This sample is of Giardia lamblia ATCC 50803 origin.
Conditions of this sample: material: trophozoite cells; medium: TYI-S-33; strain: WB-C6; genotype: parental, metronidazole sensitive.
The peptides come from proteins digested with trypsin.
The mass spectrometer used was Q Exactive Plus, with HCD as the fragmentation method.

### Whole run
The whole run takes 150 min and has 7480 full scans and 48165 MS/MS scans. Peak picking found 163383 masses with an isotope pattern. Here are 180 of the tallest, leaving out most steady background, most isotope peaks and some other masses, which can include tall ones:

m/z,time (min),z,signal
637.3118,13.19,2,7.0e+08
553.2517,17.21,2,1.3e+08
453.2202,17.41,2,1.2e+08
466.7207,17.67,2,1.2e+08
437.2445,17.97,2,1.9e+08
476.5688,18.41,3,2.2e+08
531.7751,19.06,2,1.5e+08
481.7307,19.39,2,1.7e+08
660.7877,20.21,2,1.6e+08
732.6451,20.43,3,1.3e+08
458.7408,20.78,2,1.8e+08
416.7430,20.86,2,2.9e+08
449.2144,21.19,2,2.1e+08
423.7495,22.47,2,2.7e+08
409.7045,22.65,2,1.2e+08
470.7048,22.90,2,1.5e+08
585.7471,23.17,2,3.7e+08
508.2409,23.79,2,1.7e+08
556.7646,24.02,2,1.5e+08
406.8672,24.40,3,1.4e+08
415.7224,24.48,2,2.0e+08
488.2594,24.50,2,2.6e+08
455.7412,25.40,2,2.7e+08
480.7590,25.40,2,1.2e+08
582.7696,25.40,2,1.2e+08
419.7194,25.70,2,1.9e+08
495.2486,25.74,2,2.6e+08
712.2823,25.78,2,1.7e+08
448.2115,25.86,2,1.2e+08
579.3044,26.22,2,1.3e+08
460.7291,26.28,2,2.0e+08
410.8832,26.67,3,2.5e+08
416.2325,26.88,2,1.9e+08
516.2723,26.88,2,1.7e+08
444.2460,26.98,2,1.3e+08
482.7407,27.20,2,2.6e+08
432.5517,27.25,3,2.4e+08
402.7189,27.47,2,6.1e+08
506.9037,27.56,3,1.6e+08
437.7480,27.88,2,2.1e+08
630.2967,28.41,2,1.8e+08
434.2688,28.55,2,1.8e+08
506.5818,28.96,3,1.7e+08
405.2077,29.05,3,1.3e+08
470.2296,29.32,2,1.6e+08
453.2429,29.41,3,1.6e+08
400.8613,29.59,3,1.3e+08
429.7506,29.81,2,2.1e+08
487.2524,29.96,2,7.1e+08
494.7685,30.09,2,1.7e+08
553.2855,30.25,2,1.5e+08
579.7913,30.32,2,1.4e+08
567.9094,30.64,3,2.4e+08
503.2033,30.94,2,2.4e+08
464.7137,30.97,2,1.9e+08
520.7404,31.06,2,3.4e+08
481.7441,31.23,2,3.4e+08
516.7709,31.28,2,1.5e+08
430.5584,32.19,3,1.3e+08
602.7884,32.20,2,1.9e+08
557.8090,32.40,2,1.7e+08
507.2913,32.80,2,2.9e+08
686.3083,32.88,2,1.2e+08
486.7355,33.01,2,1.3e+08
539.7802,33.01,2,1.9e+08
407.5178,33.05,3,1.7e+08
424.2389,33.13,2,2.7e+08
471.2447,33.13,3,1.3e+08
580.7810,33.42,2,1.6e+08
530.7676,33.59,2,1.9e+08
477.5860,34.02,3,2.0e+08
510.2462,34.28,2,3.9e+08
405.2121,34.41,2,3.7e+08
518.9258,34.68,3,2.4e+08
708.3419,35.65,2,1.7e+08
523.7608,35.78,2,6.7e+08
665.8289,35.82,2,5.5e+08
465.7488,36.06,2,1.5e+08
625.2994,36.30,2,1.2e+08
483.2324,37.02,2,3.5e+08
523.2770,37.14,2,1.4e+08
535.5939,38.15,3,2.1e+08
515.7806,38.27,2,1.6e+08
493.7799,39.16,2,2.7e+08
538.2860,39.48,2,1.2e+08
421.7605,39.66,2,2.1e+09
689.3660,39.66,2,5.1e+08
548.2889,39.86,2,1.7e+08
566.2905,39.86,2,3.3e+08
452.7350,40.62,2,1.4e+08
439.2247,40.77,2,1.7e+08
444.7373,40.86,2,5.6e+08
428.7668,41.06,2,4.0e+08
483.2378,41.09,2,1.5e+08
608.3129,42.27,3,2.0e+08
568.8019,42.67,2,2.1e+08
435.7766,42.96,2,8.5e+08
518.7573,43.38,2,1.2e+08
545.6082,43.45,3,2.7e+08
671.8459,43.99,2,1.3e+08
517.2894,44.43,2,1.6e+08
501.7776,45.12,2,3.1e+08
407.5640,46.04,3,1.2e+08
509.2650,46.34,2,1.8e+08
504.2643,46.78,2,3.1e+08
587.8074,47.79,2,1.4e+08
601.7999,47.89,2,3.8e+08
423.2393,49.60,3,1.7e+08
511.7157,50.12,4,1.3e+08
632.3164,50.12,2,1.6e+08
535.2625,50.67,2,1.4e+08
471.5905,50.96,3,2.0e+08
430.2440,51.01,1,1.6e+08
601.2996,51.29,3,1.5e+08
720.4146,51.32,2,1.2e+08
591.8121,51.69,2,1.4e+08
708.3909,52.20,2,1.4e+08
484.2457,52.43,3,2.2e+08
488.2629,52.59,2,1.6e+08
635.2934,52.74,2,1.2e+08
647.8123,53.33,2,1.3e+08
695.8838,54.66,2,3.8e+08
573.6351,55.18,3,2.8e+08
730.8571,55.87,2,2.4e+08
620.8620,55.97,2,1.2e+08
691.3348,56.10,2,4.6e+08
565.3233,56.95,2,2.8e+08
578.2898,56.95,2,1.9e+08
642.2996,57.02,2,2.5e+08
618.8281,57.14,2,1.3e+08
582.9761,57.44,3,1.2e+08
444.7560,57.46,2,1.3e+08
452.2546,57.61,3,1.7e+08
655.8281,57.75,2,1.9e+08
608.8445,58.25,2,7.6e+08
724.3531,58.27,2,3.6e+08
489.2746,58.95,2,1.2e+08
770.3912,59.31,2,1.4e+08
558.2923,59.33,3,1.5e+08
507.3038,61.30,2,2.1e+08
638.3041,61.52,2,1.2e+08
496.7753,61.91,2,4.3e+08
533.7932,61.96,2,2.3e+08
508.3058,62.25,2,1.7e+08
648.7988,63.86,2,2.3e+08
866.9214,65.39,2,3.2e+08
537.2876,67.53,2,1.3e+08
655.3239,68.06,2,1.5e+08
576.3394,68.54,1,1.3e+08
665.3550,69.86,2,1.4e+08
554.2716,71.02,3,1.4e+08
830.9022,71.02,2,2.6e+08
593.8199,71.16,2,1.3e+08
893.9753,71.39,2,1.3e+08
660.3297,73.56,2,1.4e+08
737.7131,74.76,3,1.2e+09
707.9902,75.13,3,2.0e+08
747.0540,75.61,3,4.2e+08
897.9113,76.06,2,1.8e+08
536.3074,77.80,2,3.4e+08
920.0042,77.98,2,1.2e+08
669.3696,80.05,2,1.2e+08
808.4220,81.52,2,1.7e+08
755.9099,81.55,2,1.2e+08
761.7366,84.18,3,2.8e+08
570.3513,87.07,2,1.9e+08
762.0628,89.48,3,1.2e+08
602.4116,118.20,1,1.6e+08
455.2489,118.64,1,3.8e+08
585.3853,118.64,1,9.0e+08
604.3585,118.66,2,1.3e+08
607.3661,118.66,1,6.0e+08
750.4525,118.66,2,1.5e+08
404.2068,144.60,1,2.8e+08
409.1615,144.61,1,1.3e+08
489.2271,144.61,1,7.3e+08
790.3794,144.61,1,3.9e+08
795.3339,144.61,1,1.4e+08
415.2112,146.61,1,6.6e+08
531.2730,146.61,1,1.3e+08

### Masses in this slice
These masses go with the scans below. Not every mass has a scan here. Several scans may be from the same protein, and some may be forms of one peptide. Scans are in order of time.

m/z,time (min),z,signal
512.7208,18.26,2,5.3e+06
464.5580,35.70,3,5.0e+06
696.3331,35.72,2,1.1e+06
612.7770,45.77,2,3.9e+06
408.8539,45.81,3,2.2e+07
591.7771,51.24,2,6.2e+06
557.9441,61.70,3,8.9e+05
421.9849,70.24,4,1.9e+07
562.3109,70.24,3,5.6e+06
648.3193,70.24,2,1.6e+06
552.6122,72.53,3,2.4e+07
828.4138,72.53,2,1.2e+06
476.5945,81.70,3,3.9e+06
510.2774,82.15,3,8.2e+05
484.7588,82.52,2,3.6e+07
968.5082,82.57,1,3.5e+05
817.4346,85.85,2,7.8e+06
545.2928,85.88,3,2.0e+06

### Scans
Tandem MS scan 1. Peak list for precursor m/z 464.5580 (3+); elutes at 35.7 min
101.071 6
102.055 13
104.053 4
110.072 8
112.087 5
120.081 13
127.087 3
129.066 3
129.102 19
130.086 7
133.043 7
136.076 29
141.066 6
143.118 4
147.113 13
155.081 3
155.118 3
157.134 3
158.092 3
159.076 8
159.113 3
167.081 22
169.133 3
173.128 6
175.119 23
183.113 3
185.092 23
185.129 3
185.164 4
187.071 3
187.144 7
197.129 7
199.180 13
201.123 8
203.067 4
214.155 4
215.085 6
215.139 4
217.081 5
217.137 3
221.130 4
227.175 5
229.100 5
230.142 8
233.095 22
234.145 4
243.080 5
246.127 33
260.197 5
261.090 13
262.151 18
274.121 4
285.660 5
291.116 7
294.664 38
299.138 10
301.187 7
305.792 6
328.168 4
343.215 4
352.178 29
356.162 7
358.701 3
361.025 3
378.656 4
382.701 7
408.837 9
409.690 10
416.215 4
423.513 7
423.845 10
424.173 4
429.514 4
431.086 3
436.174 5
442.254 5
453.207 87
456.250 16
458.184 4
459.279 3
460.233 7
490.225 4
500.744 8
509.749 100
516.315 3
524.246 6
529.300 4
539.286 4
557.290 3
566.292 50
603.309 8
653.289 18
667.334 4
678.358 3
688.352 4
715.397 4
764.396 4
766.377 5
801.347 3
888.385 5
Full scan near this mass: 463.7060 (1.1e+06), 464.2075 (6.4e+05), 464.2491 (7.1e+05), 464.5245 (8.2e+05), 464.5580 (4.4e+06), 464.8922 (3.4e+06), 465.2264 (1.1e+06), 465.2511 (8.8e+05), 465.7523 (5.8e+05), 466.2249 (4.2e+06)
Likeliest peptide: EMILSDDEGARR - secure, 99%
Source protein: Pyruvate, phosphate dikinase (P51776)
Peak annotations: 175.119 y1; 459.279 y4; 230.142 y4++; 294.664 y5++; 352.178 y6++; 409.690 y7++; 453.207 y8++; 509.749 y9++; 566.292 y10++; 261.090 b2; 158.092 y1-NH3; 442.254 y4-NH3; 285.660 y5-H2O++; 801.347 y7-NH3; 888.385 y8-NH3; 500.744 y9-H2O++; 557.290 y10-H2O++; 243.080 b2-H2O; 356.162 b3-H2O; 102.055 a1; 233.095 a2; 101.071 GA-CO internal; 129.066 GA internal; 159.076 EG-CO internal; 173.128 LS-CO internal; 183.113 LS-H2O internal; 187.071 EG internal; 199.180 IL-CO internal; 201.123 LS internal; 203.067 SD internal; 227.175 IL internal; 104.053 Imm-M; 112.087 Imm-R-NH3

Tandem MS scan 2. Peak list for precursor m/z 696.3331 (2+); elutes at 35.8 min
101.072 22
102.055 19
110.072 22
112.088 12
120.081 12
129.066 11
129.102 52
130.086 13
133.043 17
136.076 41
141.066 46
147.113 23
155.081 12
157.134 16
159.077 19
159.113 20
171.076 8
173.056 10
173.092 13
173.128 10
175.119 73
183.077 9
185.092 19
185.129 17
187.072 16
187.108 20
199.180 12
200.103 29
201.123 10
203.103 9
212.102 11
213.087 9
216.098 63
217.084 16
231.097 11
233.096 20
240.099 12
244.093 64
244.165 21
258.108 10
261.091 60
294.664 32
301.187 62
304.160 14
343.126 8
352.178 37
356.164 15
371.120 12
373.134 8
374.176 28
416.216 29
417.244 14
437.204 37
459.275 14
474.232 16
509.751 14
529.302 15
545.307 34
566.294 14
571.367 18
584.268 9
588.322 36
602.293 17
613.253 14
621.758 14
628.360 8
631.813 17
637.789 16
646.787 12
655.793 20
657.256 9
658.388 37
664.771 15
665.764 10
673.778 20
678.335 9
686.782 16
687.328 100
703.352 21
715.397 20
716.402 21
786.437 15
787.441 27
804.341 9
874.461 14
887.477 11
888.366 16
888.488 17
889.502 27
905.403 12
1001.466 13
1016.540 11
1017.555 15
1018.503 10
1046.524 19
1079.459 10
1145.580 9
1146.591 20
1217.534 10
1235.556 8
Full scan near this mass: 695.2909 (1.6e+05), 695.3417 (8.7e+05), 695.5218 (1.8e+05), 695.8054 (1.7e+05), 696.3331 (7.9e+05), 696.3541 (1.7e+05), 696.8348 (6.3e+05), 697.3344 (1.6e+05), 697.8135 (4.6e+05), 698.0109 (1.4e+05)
Same neutral mass as scan 1, at another charge and at about the same time. The peaks in common include scan 1's b2, y1, y4, y6++, y9++ and y10++.
Likeliest peptide: EMILSDDEGARR - secure, 99%
Source protein: Pyruvate, phosphate dikinase (P51776)
Peak annotations: 175.119 y1; 459.275 y4; 588.322 y5; 703.352 y6; 352.178 y6++; 905.403 y8; 1018.503 y9; 509.751 y9++; 566.294 y10++; 631.813 y11++; 261.091 b2; 374.176 b3; 804.341 b7; 1217.534 b11; 888.366 y8-NH3; 1001.466 y9-NH3; 356.164 b3-H2O; 102.055 a1; 233.096 a2; 687.328 parent-H2O++; 240.099 EGA-H2O internal; 258.108 EGA internal; 373.134 DEGA internal; 112.088 Imm-R-NH3

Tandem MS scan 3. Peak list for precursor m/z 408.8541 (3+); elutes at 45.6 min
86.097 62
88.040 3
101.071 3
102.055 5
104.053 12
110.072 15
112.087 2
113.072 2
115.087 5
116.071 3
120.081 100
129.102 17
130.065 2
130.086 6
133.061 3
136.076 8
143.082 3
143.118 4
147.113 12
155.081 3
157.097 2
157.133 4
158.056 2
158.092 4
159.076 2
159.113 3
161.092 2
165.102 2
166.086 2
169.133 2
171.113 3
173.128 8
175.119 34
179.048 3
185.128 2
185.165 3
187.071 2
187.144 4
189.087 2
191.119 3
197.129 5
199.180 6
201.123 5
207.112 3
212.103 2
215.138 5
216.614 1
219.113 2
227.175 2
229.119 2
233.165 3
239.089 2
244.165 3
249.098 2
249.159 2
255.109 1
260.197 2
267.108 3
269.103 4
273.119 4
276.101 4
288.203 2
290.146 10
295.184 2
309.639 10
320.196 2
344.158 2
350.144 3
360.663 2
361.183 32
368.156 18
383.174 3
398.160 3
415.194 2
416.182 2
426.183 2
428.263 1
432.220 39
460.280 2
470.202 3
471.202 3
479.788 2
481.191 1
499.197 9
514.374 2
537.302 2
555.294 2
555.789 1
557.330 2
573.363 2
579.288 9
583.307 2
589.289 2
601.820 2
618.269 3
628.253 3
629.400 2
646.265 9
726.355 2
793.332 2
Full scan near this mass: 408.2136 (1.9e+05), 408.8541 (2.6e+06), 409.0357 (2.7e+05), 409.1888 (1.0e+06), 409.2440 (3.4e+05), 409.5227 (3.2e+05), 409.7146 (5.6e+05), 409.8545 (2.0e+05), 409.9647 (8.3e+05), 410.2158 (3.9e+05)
Likeliest peptide: TEHMFFAADR - secure, 99%
Source protein: Pyruvate, phosphate dikinase (P51776)
Peak annotations: 175.119 y1; 290.146 y2; 361.183 y3; 432.220 y4; 216.614 y4++; 579.288 y5; 726.355 y6; 368.156 b3; 499.197 b4; 646.265 b5; 793.332 b6; 158.092 y1-NH3; 273.119 y2-NH3; 344.158 y3-NH3; 415.194 y4-NH3; 350.144 b3-H2O; 481.191 b4-H2O; 628.253 b5-H2O; 471.202 a4; 618.269 a5; 115.087 AA-CO internal; 143.082 AA internal; 159.076 AD-CO internal; 187.071 AD internal; 191.119 FA-CO internal; 219.113 FA internal; 249.098 EH-H2O internal; 267.108 EH internal; 426.183 MFF internal; 88.040 Imm-D; 102.055 Imm-E; 104.053 Imm-M; 110.072 Imm-H; 112.087 Imm-R-NH3; 120.081 Imm-F

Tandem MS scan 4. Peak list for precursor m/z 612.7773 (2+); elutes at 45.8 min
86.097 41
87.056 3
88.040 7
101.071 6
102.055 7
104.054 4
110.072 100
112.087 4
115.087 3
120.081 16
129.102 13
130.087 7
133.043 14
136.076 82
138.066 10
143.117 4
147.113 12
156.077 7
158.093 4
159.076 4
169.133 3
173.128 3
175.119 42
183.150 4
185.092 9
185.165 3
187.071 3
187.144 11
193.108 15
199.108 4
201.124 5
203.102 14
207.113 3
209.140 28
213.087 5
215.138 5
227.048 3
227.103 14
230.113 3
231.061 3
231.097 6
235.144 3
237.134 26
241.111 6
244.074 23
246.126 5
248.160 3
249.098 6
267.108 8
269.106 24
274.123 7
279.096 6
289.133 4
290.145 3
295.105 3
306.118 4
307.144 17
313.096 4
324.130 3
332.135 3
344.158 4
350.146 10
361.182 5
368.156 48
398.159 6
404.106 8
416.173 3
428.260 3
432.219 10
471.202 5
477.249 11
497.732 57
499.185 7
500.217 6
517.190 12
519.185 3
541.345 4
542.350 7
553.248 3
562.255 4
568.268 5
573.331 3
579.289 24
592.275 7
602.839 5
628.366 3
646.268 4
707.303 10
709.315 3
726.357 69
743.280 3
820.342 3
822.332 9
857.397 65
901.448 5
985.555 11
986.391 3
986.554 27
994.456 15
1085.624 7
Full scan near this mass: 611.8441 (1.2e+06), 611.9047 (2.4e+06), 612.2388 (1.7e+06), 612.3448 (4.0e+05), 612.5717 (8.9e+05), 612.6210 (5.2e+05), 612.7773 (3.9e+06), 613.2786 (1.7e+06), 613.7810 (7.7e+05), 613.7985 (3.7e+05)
Same neutral mass as scan 3, at another charge and at about the same time. Shared peaks include that scan's b3, b5, y1, y2, y3, y4, y5 and y6.
Likeliest peptide: TEHMFFAADR - secure, 99%
Source protein: Pyruvate, phosphate dikinase (P51776)
Peak annotations: 175.119 y1; 290.145 y2; 361.182 y3; 432.219 y4; 579.289 y5; 726.357 y6; 857.397 y7; 994.456 y8; 497.732 y8++; 562.255 y9++; 231.097 b2; 368.156 b3; 646.268 b5; 158.093 y1-NH3; 344.158 y3-NH3; 553.248 y9-H2O++; 213.087 b2-H2O; 350.146 b3-H2O; 203.102 a2; 159.076 AD-CO internal; 187.071 AD internal; 241.111 HM-CO internal; 249.098 EH-H2O internal; 267.108 EH internal; 269.106 HM internal; 416.173 HMF internal; 88.040 Imm-D; 102.055 Imm-E; 104.054 Imm-M; 110.072 Imm-H; 112.087 Imm-R-NH3; 120.081 Imm-F

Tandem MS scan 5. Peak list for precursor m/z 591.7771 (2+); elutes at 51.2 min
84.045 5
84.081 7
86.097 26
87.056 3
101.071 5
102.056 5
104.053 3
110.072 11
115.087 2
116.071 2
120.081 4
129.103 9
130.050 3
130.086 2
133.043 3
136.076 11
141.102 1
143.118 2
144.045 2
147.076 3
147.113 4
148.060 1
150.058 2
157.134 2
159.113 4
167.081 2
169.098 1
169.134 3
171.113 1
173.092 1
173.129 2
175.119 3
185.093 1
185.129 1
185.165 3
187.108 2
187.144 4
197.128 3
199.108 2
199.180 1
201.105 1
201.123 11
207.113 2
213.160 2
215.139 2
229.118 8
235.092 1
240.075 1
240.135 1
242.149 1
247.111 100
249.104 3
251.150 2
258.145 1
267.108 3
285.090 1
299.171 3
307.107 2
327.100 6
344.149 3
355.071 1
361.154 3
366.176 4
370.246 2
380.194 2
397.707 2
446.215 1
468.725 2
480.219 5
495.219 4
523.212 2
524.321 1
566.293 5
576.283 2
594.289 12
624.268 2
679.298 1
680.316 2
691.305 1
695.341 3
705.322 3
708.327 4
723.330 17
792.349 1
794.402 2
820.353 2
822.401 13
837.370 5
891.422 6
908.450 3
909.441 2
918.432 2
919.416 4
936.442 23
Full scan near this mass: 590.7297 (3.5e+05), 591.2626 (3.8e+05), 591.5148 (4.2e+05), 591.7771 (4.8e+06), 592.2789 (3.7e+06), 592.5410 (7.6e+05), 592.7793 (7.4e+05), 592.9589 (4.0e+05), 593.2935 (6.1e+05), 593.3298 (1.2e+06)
Likeliest peptide: VEDLHEVNPM - secure, 99%
Source protein: Pyruvate, phosphate dikinase (P51776)
Peak annotations: 150.058 y1; 247.111 y2; 361.154 y3; 229.118 b2; 344.149 b3; 594.289 b5; 723.330 b6; 822.401 b7; 936.442 b8; 468.725 b8++; 576.283 b5-H2O; 705.322 b6-H2O; 918.432 b8-H2O; 919.416 b8-NH3; 201.123 a2; 566.293 a5; 695.341 a6; 794.402 a7; 908.450 a8; 251.150 LH internal; 267.108 HE internal; 366.176 DLH internal; 380.194 LHE internal; 480.219 HEVN internal; 495.219 EDLH internal; 84.045 Imm-E-H2O; 86.097 Imm-L/I; 87.056 Imm-N; 102.056 Imm-E; 104.053 Imm-M; 110.072 Imm-H

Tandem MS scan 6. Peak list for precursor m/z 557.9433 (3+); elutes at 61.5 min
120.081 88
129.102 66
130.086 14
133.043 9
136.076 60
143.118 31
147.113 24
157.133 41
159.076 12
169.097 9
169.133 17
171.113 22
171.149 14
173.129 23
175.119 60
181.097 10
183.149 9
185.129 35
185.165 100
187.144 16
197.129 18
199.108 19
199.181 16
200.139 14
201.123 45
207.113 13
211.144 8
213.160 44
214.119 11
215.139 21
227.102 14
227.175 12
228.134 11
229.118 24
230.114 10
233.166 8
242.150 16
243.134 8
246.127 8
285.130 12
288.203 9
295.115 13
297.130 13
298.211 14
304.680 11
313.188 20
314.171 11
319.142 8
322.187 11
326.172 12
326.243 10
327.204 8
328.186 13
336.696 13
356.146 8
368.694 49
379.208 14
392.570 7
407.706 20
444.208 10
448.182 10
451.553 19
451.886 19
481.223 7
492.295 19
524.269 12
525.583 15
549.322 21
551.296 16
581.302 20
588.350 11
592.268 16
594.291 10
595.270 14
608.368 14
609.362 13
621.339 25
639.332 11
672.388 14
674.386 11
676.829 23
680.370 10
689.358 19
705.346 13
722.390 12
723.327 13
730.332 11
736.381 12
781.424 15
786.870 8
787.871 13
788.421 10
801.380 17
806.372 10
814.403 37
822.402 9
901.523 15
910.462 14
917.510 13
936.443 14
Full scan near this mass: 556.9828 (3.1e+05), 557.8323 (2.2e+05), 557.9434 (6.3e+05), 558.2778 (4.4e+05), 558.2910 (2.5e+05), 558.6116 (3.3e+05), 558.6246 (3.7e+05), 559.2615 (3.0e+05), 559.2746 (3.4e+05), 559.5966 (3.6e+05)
Relative to scan 5, the neutral mass is about 489.27 Da heavier. Shared peaks include scan 5's b2, b5, b6, b7 and b8. Shifted by that mass: that scan's y1 to 639.332 (y5 here), y2 to 736.381 (y6 here).
Likeliest peptide: VEDLHEVNPM[Oxidation]LGFR - secure, 99%
Source protein: Pyruvate, phosphate dikinase (P51776)
Peak annotations: 175.119 y1; 322.187 y2; 379.208 y3; 492.295 y4; 639.332 y5; 736.381 y6; 368.694 y6++; 786.870 y13++; 229.118 b2; 594.291 b5; 723.327 b6; 822.402 b7; 936.443 b8; 336.696 y6-CH4SO++; 201.123 a2; 120.081 Imm-F

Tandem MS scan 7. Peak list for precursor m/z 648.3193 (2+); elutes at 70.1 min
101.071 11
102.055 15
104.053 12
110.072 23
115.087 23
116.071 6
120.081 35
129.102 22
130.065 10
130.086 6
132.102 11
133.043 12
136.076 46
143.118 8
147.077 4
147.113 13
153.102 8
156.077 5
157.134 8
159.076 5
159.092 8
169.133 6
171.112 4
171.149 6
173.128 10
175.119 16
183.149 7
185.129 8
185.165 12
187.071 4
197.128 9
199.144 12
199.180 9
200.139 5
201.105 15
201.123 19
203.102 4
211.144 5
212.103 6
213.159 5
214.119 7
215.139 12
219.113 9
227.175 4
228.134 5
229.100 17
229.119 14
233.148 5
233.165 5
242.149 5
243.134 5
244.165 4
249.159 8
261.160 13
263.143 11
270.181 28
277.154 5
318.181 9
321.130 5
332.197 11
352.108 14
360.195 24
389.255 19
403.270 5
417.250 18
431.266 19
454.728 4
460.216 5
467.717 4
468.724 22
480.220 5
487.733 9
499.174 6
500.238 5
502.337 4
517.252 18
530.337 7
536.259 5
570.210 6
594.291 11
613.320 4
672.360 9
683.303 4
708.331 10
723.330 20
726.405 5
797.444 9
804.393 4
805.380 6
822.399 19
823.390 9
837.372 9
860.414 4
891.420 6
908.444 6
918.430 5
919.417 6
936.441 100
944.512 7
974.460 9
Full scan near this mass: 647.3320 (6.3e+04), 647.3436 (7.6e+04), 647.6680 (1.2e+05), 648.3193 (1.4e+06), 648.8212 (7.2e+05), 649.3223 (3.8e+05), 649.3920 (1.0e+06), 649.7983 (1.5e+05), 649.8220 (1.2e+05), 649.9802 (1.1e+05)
Compared with scan 5, the neutral mass is about 113.08 Da heavier. The peaks in common include that scan's b2, b5, b6, b7, b8 and b8++. Shifted by that mass: that scan's y1 to 263.143 (y2 here), y2 to 360.195 (y3 here).
Likeliest peptide: VEDLHEVNPML - secure, 99%
Source protein: Pyruvate, phosphate dikinase (P51776)
Peak annotations: 132.102 y1; 263.143 y2; 360.195 y3; 229.119 b2; 594.291 b5; 723.330 b6; 822.399 b7; 936.441 b8; 468.724 b8++; 517.252 b9++; 804.393 b7-H2O; 918.430 b8-H2O; 919.417 b8-NH3; 460.216 b8-NH3++; 201.123 a2; 908.444 a8; 480.220 HEVN internal; 102.055 Imm-E; 104.053 Imm-M; 110.072 Imm-H

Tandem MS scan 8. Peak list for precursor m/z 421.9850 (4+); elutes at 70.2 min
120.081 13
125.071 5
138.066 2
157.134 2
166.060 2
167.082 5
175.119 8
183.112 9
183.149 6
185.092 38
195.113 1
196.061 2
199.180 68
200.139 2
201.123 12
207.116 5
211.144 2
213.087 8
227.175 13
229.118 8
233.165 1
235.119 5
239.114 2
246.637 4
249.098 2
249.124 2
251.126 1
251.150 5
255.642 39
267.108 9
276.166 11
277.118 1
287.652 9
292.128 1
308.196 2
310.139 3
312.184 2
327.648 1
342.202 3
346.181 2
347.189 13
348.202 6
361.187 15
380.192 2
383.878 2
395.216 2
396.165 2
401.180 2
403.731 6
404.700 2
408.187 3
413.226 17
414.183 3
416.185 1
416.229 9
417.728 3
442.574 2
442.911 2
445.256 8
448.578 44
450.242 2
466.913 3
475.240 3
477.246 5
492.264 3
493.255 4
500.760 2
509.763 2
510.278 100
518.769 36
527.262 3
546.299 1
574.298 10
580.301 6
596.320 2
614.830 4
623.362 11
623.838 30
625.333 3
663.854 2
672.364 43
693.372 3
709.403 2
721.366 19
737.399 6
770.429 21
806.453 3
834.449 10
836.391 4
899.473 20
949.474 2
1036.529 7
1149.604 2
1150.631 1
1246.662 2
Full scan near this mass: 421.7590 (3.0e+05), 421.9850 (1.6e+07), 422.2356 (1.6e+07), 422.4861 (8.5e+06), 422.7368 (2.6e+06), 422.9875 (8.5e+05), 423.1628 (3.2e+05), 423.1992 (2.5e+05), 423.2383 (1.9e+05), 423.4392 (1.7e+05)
Likeliest peptide: LLDPPLHEFLPHTR - secure, 99%
Source protein: Pyruvate, phosphate dikinase (P51776)
Peak annotations: 175.119 y1; 276.166 y2; 413.226 y3; 207.116 y3++; 510.278 y4; 255.642 y4++; 623.362 y5; 312.184 y5++; 770.429 y6; 899.473 y7; 450.242 y7++; 1036.529 y8; 518.769 y8++; 346.181 y8+++; 383.878 y9+++; 1246.662 y10; 623.838 y10++; 416.229 y10+++; 672.364 y11++; 448.578 y11+++; 227.175 b2; 342.202 b3; 395.216 y3-H2O; 492.264 y4-H2O; 493.255 y4-NH3; 246.637 y4-H2O++; 509.763 y8-H2O++; 614.830 y10-H2O++; 663.854 y11-NH3++; 721.366 y12-NH3++; 199.180 a2; 417.728 parent-NH3++++; 183.149 PL-CO internal; 185.092 DP-CO internal; 195.113 PP internal; 201.123 LD-CO internal; 211.144 PL internal; 213.087 DP internal; 229.118 LD internal; 235.119 PH internal; 239.114 HT internal; 249.098 HE-H2O internal; 249.124 EF-CO internal; 251.150 LH internal; 267.108 HE internal; 277.118 EF internal; 308.196 PPL internal; 310.139 DPP internal; 348.202 PLH internal; 380.192 LHE internal; 445.256 PPLH internal; 477.246 PLHE internal; 527.262 LHEF internal; 574.298 PPLHE internal; 737.399 PLHEFL internal; 120.081 Imm-F

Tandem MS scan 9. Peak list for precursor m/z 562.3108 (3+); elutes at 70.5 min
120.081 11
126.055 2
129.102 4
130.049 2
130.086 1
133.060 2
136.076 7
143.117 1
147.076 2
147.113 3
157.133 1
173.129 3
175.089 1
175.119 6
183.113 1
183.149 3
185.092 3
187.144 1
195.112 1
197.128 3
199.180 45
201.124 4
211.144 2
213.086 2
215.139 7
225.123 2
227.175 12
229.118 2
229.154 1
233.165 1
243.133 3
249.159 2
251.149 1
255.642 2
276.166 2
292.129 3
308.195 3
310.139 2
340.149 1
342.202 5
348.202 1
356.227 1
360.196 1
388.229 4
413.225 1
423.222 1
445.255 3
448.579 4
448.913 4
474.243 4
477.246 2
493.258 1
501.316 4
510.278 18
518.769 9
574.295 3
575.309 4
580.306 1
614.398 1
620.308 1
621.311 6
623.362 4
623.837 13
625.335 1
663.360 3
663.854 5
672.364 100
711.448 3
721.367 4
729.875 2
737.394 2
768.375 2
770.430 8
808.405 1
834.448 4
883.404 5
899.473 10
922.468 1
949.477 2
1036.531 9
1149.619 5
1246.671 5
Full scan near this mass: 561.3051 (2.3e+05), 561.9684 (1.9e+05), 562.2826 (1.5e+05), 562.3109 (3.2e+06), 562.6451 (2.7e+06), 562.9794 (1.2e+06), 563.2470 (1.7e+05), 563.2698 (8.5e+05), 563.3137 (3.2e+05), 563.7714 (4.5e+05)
The same neutral mass as scan 8, at another charge and at about the same time. The peaks in common include that scan's y6, y7, y8, y8++, y10, y10++, y11++ and y11+++.
Likeliest peptide: LLDPPLHEFLPHTR - secure, 99%
Source protein: Pyruvate, phosphate dikinase (P51776)
Peak annotations: 175.119 y1; 276.166 y2; 413.225 y3; 510.278 y4; 255.642 y4++; 623.362 y5; 770.430 y6; 899.473 y7; 1036.531 y8; 518.769 y8++; 1149.619 y9; 575.309 y9++; 1246.671 y10; 623.837 y10++; 672.364 y11++; 448.579 y11+++; 729.875 y12++; 227.175 b2; 342.202 b3; 663.360 y11-H2O++; 663.854 y11-NH3++; 721.367 y12-NH3++; 199.180 a2; 183.149 PL-CO internal; 185.092 DP-CO internal; 195.112 PP internal; 201.124 LD-CO internal; 211.144 PL internal; 213.086 DP internal; 229.118 LD internal; 251.149 LH internal; 308.195 PPL internal; 310.139 DPP internal; 348.202 PLH internal; 423.222 LDPP internal; 445.255 PPLH internal; 477.246 PLHE internal; 574.295 PPLHE internal; 737.394 PLHEFL internal; 120.081 Imm-F; 448.913 y11+++ isotope

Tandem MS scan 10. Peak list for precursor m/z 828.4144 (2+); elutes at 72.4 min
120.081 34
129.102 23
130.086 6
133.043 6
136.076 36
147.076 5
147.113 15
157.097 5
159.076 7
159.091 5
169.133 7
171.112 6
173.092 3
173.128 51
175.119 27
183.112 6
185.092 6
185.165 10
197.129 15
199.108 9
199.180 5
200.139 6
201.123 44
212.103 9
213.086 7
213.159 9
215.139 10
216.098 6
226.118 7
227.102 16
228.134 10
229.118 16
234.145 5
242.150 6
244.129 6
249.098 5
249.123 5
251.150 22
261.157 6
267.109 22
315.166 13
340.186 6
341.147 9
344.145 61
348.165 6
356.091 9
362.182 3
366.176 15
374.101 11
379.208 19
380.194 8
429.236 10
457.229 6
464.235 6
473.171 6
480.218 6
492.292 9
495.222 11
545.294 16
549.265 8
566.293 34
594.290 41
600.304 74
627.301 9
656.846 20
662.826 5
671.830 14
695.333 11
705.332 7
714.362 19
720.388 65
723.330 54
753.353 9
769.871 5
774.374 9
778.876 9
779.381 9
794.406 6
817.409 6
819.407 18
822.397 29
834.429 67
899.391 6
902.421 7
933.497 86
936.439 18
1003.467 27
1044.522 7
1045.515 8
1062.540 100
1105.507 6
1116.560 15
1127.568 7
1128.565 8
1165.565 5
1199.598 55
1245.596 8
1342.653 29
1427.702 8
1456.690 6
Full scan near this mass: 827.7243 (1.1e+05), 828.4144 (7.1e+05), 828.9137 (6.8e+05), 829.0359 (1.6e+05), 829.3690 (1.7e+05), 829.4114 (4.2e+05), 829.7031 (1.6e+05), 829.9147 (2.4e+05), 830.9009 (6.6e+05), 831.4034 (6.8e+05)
Compared with scan 6, the neutral mass is about 15.99 Da lighter. The peaks in common include scan 6's b2, b5, b6, b7, b8, y1, y3 and y4. Moved by the same mass, divided by the ion's charge: scan 6's y6 to 720.388, y13++ to 778.876.
Likeliest peptide: VEDLHEVNPMLGFR - secure, 99%
Source protein: Pyruvate, phosphate dikinase (P51776)
Peak annotations: 175.119 y1; 379.208 y3; 492.292 y4; 720.388 y6; 834.429 y7; 933.497 y8; 1062.540 y9; 1199.598 y10; 600.304 y10++; 656.846 y11++; 1427.702 y12; 714.362 y12++; 778.876 y13++; 229.118 b2; 344.145 b3; 457.229 b4; 594.290 b5; 723.330 b6; 822.397 b7; 936.439 b8; 362.182 y3-NH3; 817.409 y7-NH3; 1044.522 y9-H2O; 1045.515 y9-NH3; 769.871 y13-H2O++; 201.123 a2; 429.236 a4; 566.293 a5; 695.333 a6; 794.406 a7; 819.407 parent-H2O++; 171.112 LG internal; 212.103 NP internal; 249.098 HE-H2O internal; 251.150 LH internal; 267.109 HE internal; 366.176 DLH internal; 380.194 LHE internal; 480.218 HEVN internal; 495.222 EDLH internal; 120.081 Imm-F; 779.381 y13++ isotope

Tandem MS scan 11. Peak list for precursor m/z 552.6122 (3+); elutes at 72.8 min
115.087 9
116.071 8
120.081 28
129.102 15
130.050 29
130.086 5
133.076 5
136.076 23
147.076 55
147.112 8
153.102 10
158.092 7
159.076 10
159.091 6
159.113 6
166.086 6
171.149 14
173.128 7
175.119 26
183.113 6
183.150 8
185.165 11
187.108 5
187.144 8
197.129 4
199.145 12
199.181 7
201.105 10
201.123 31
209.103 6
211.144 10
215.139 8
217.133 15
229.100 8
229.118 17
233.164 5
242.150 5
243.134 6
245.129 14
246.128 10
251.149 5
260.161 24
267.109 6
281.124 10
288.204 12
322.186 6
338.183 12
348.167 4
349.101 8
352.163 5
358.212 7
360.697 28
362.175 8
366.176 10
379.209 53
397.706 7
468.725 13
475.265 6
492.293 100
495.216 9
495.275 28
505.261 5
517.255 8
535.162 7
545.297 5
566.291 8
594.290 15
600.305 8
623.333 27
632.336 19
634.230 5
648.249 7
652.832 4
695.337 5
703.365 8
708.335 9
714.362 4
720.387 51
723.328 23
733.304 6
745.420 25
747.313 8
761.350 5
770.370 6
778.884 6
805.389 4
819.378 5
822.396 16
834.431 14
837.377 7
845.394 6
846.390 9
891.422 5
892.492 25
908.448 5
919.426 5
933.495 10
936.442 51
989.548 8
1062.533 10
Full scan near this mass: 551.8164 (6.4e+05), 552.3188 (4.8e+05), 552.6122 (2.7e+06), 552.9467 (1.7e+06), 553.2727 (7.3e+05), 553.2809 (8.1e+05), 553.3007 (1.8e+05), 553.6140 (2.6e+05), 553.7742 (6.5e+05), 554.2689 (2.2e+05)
The same neutral mass as scan 10, at another charge and at about the same time. Recurring here: that scan's y4, y6, y7, y8, y9, y10++, y12++ and y13++.
Likeliest peptide: VEDLHEVNPMLGFR - secure, 99%
Source protein: Pyruvate, phosphate dikinase (P51776)
Peak annotations: 175.119 y1; 322.186 y2; 379.209 y3; 492.293 y4; 623.333 y5; 720.387 y6; 360.697 y6++; 834.431 y7; 933.495 y8; 1062.533 y9; 600.305 y10++; 714.362 y12++; 778.884 y13++; 229.118 b2; 594.290 b5; 723.328 b6; 362.175 b6++; 822.396 b7; 936.442 b8; 468.725 b8++; 517.255 b9++; 158.092 y1-NH3; 475.265 y4-NH3; 703.365 y6-NH3; 770.370 y13-NH3++; 919.426 b8-NH3; 201.123 a2; 566.291 a5; 695.337 a6; 908.448 a8; 201.105 PM-CO internal; 229.100 PM internal; 251.149 LH internal; 267.109 HE internal; 366.176 DLH internal; 120.081 Imm-F

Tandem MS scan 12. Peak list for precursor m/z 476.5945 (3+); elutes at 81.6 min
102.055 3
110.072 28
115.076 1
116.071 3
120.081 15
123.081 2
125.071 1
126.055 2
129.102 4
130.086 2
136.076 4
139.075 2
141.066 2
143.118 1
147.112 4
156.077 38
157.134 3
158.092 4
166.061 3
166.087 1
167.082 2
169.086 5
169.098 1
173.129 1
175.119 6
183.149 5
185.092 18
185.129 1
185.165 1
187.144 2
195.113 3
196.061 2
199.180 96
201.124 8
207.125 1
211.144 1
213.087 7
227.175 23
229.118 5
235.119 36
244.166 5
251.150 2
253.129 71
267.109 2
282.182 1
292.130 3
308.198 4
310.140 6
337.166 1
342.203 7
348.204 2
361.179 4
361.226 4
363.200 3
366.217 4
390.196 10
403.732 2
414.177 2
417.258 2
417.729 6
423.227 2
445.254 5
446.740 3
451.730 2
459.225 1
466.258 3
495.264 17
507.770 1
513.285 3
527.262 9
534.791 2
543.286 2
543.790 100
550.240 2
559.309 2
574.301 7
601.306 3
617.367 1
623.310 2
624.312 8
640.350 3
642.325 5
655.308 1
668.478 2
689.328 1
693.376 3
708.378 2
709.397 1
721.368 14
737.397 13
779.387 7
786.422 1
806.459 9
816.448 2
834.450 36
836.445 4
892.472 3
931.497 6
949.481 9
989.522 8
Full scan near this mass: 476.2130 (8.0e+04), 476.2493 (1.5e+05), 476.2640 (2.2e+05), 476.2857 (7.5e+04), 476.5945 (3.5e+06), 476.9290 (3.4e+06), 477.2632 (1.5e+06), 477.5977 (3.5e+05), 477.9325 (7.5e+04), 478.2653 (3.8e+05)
Against scan 9, this peptide measures about 257.15 Da lighter. Shared peaks include that scan's b2 and b3. Moved by the same mass: scan 9's y3 to 156.077 (y1 here), y4 to 253.129 (y2 here), y5 to 366.217 (y3 here), y6 to 513.285 (y4 here), y7 to 642.325 (y5 here).
Likeliest peptide: LLDPPLHEFLPH - secure, 99%
Source protein: Pyruvate, phosphate dikinase (P51776)
Peak annotations: 156.077 y1; 253.129 y2; 366.217 y3; 513.285 y4; 642.325 y5; 779.387 y6; 390.196 y6++; 892.472 y7; 446.740 y7++; 989.522 y8; 495.264 y8++; 543.790 y9++; 601.306 y10++; 227.175 b2; 342.203 b3; 235.119 y2-H2O; 348.204 y3-H2O; 624.312 y5-H2O; 534.791 y9-H2O++; 199.180 a2; 183.149 PL-CO internal; 185.092 DP-CO internal; 195.113 PP internal; 201.124 LD-CO internal; 211.144 PL internal; 213.087 DP internal; 229.118 LD internal; 251.150 LH internal; 267.109 HE internal; 308.198 PPL internal; 310.140 DPP internal; 414.177 HEF internal; 423.227 LDPP internal; 445.254 PPLH internal; 527.262 LHEF internal; 574.301 PPLHE internal; 721.368 PPLHEF internal; 737.397 PLHEFL internal; 102.055 Imm-E; 110.072 Imm-H; 120.081 Imm-F

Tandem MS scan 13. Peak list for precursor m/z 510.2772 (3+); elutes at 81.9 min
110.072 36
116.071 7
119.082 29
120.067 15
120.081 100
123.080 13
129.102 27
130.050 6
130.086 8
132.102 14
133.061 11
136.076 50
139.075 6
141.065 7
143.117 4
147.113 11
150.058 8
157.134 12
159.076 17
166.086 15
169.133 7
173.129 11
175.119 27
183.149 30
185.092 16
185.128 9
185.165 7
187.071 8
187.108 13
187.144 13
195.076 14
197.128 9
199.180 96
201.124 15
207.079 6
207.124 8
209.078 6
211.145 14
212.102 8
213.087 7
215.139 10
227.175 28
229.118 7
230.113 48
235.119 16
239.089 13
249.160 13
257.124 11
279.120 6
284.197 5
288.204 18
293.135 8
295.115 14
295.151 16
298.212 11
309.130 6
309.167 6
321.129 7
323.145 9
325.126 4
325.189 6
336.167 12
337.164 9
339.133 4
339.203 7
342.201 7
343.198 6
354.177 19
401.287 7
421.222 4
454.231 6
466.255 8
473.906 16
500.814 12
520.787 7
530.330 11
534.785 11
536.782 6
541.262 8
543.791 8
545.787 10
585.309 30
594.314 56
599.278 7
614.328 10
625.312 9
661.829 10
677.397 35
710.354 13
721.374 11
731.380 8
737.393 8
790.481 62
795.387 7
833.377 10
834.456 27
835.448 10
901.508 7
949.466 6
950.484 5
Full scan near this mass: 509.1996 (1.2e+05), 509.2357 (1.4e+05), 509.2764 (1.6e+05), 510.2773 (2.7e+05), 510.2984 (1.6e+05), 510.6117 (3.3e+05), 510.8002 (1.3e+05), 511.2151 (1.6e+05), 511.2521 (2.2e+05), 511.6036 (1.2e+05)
Compared with scan 12, the neutral mass is about 101.05 Da heavier. Recurring here: scan 12's b2 and b3. Shifted by that mass, divided by the ion's charge: scan 12's y1 to 257.124 (y2 here), y2 to 354.177 (y3 here), y4 to 614.328 (y5 here), y8++ to 545.787 (y9++ here), y9++ to 594.314 (y10++ here).
Likeliest peptide: LLDPPLHEFLPHT - secure, 99%
Source protein: Pyruvate, phosphate dikinase (P51776)
Peak annotations: 120.067 y1; 257.124 y2; 354.177 y3; 614.328 y5; 545.787 y9++; 594.314 y10++; 227.175 b2; 342.201 b3; 336.167 y3-H2O; 536.782 y9-H2O++; 585.309 y10-H2O++; 199.180 a2; 737.393 PLHEFL internal; 110.072 Imm-H; 120.081 Imm-F

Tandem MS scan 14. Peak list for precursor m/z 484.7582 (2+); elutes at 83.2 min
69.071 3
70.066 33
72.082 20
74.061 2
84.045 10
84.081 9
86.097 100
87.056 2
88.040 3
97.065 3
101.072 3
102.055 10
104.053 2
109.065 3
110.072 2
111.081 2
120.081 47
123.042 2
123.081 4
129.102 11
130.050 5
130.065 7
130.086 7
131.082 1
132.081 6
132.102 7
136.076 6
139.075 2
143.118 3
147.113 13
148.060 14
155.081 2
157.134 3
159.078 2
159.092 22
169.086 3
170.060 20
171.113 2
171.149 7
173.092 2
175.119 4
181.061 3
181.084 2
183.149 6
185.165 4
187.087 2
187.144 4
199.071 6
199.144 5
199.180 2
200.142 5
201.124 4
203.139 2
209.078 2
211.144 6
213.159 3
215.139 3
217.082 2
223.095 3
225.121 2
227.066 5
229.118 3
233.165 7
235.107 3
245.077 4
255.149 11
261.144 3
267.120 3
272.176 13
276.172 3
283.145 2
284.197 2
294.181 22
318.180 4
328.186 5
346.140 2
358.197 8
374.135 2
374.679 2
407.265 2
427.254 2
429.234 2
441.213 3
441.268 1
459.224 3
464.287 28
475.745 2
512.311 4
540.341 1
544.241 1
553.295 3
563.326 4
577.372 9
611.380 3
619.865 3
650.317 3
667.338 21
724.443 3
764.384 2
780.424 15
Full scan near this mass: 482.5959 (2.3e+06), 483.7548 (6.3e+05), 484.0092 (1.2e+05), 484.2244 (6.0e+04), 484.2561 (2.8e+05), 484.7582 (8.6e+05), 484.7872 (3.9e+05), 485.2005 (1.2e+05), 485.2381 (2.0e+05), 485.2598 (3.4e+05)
Likeliest peptide: EDFIGIFK - secure, 99%
Source protein: Pyruvate, phosphate dikinase (P51776)
Peak annotations: 147.113 y1; 294.181 y2; 407.265 y3; 464.287 y4; 577.372 y5; 724.443 y6; 245.077 b2; 129.102 y1-H2O; 130.086 y1-NH3; 276.172 y2-H2O; 227.066 b2-H2O; 374.135 b3-H2O; 544.241 b5-H2O; 102.055 a1; 217.082 a2; 284.197 IGI internal; 318.180 FIG internal; 84.045 Imm-E-H2O; 84.081 Imm-K-NH3; 86.097 Imm-L/I; 88.040 Imm-D; 120.081 Imm-F

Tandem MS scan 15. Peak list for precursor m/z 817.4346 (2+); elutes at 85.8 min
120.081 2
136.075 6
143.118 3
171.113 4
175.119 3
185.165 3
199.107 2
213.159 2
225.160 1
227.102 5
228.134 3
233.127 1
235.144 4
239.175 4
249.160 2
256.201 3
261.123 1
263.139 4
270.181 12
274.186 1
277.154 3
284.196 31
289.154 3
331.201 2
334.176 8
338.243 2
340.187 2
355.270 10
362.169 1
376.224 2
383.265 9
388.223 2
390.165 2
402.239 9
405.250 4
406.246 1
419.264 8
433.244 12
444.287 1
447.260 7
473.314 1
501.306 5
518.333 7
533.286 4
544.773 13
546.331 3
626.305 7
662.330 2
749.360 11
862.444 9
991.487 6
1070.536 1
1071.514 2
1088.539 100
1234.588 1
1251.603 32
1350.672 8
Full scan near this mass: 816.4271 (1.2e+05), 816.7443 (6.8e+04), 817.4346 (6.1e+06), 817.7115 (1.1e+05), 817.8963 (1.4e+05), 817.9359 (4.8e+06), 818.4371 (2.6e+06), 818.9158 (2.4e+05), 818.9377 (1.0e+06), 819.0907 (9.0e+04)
Likeliest peptide: LGIVYPEISEMQVR - secure, 99%
Source protein: Pyruvate, phosphate dikinase (P51776)
Peak annotations: 175.119 y1; 274.186 y2; 533.286 y4; 662.330 y5; 749.360 y6; 862.444 y7; 991.487 y8; 1088.539 y9; 544.773 y9++; 1251.603 y10; 626.305 y10++; 1350.672 y11; 171.113 b2; 284.196 b3; 383.265 b4; 546.331 b5; 1070.536 y9-H2O; 1071.514 y9-NH3; 143.118 a2; 256.201 a3; 355.270 a4; 518.333 a5; 185.165 IV-CO internal; 199.107 PE-CO internal; 213.159 IV internal; 227.102 PE internal; 228.134 QV internal; 233.127 YP-CO internal; 235.144 VY-CO internal; 261.123 YP internal; 263.139 VY internal; 270.181 GIV internal; 340.187 PEI internal; 376.224 IVY internal; 390.165 YPE internal; 433.244 GIVY internal; 136.075 Imm-Y

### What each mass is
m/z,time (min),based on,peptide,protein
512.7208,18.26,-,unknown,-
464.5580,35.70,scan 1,EMILSDDEGARR,"Pyruvate, phosphate dikinase (P51776)"
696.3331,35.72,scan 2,EMILSDDEGARR,"Pyruvate, phosphate dikinase (P51776)"
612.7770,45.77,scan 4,TEHMFFAADR,"Pyruvate, phosphate dikinase (P51776)"
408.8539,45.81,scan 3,TEHMFFAADR,"Pyruvate, phosphate dikinase (P51776)"
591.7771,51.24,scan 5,VEDLHEVNPM,"Pyruvate, phosphate dikinase (P51776)"
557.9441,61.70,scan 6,VEDLHEVNPM[Oxidation]LGFR,"Pyruvate, phosphate dikinase (P51776)"
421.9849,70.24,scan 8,LLDPPLHEFLPHTR,"Pyruvate, phosphate dikinase (P51776)"
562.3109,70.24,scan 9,LLDPPLHEFLPHTR,"Pyruvate, phosphate dikinase (P51776)"
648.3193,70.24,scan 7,VEDLHEVNPML,"Pyruvate, phosphate dikinase (P51776)"
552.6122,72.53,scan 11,VEDLHEVNPMLGFR,"Pyruvate, phosphate dikinase (P51776)"
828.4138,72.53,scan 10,VEDLHEVNPMLGFR,"Pyruvate, phosphate dikinase (P51776)"
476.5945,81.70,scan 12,LLDPPLHEFLPH,"Pyruvate, phosphate dikinase (P51776)"
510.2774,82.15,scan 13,LLDPPLHEFLPHT,"Pyruvate, phosphate dikinase (P51776)"
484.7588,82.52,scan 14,EDFIGIFK,"Pyruvate, phosphate dikinase (P51776)"
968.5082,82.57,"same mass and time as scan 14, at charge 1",EDFIGIFK,"Pyruvate, phosphate dikinase (P51776)"
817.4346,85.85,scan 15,LGIVYPEISEMQVR,"Pyruvate, phosphate dikinase (P51776)"
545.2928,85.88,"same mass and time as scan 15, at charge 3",LGIVYPEISEMQVR,"Pyruvate, phosphate dikinase (P51776)"

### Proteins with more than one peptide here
- Scans 1, 2, 3, 4, 5, 6, 7, 8, 9, 10, 11, 12, 13, 14 and 15: 10 peptides of Pyruvate, phosphate dikinase (P51776). These scans cover residues 571-580, 586-597, 609-616, 627-640, 661-674 and 678-691 of its 884 residues.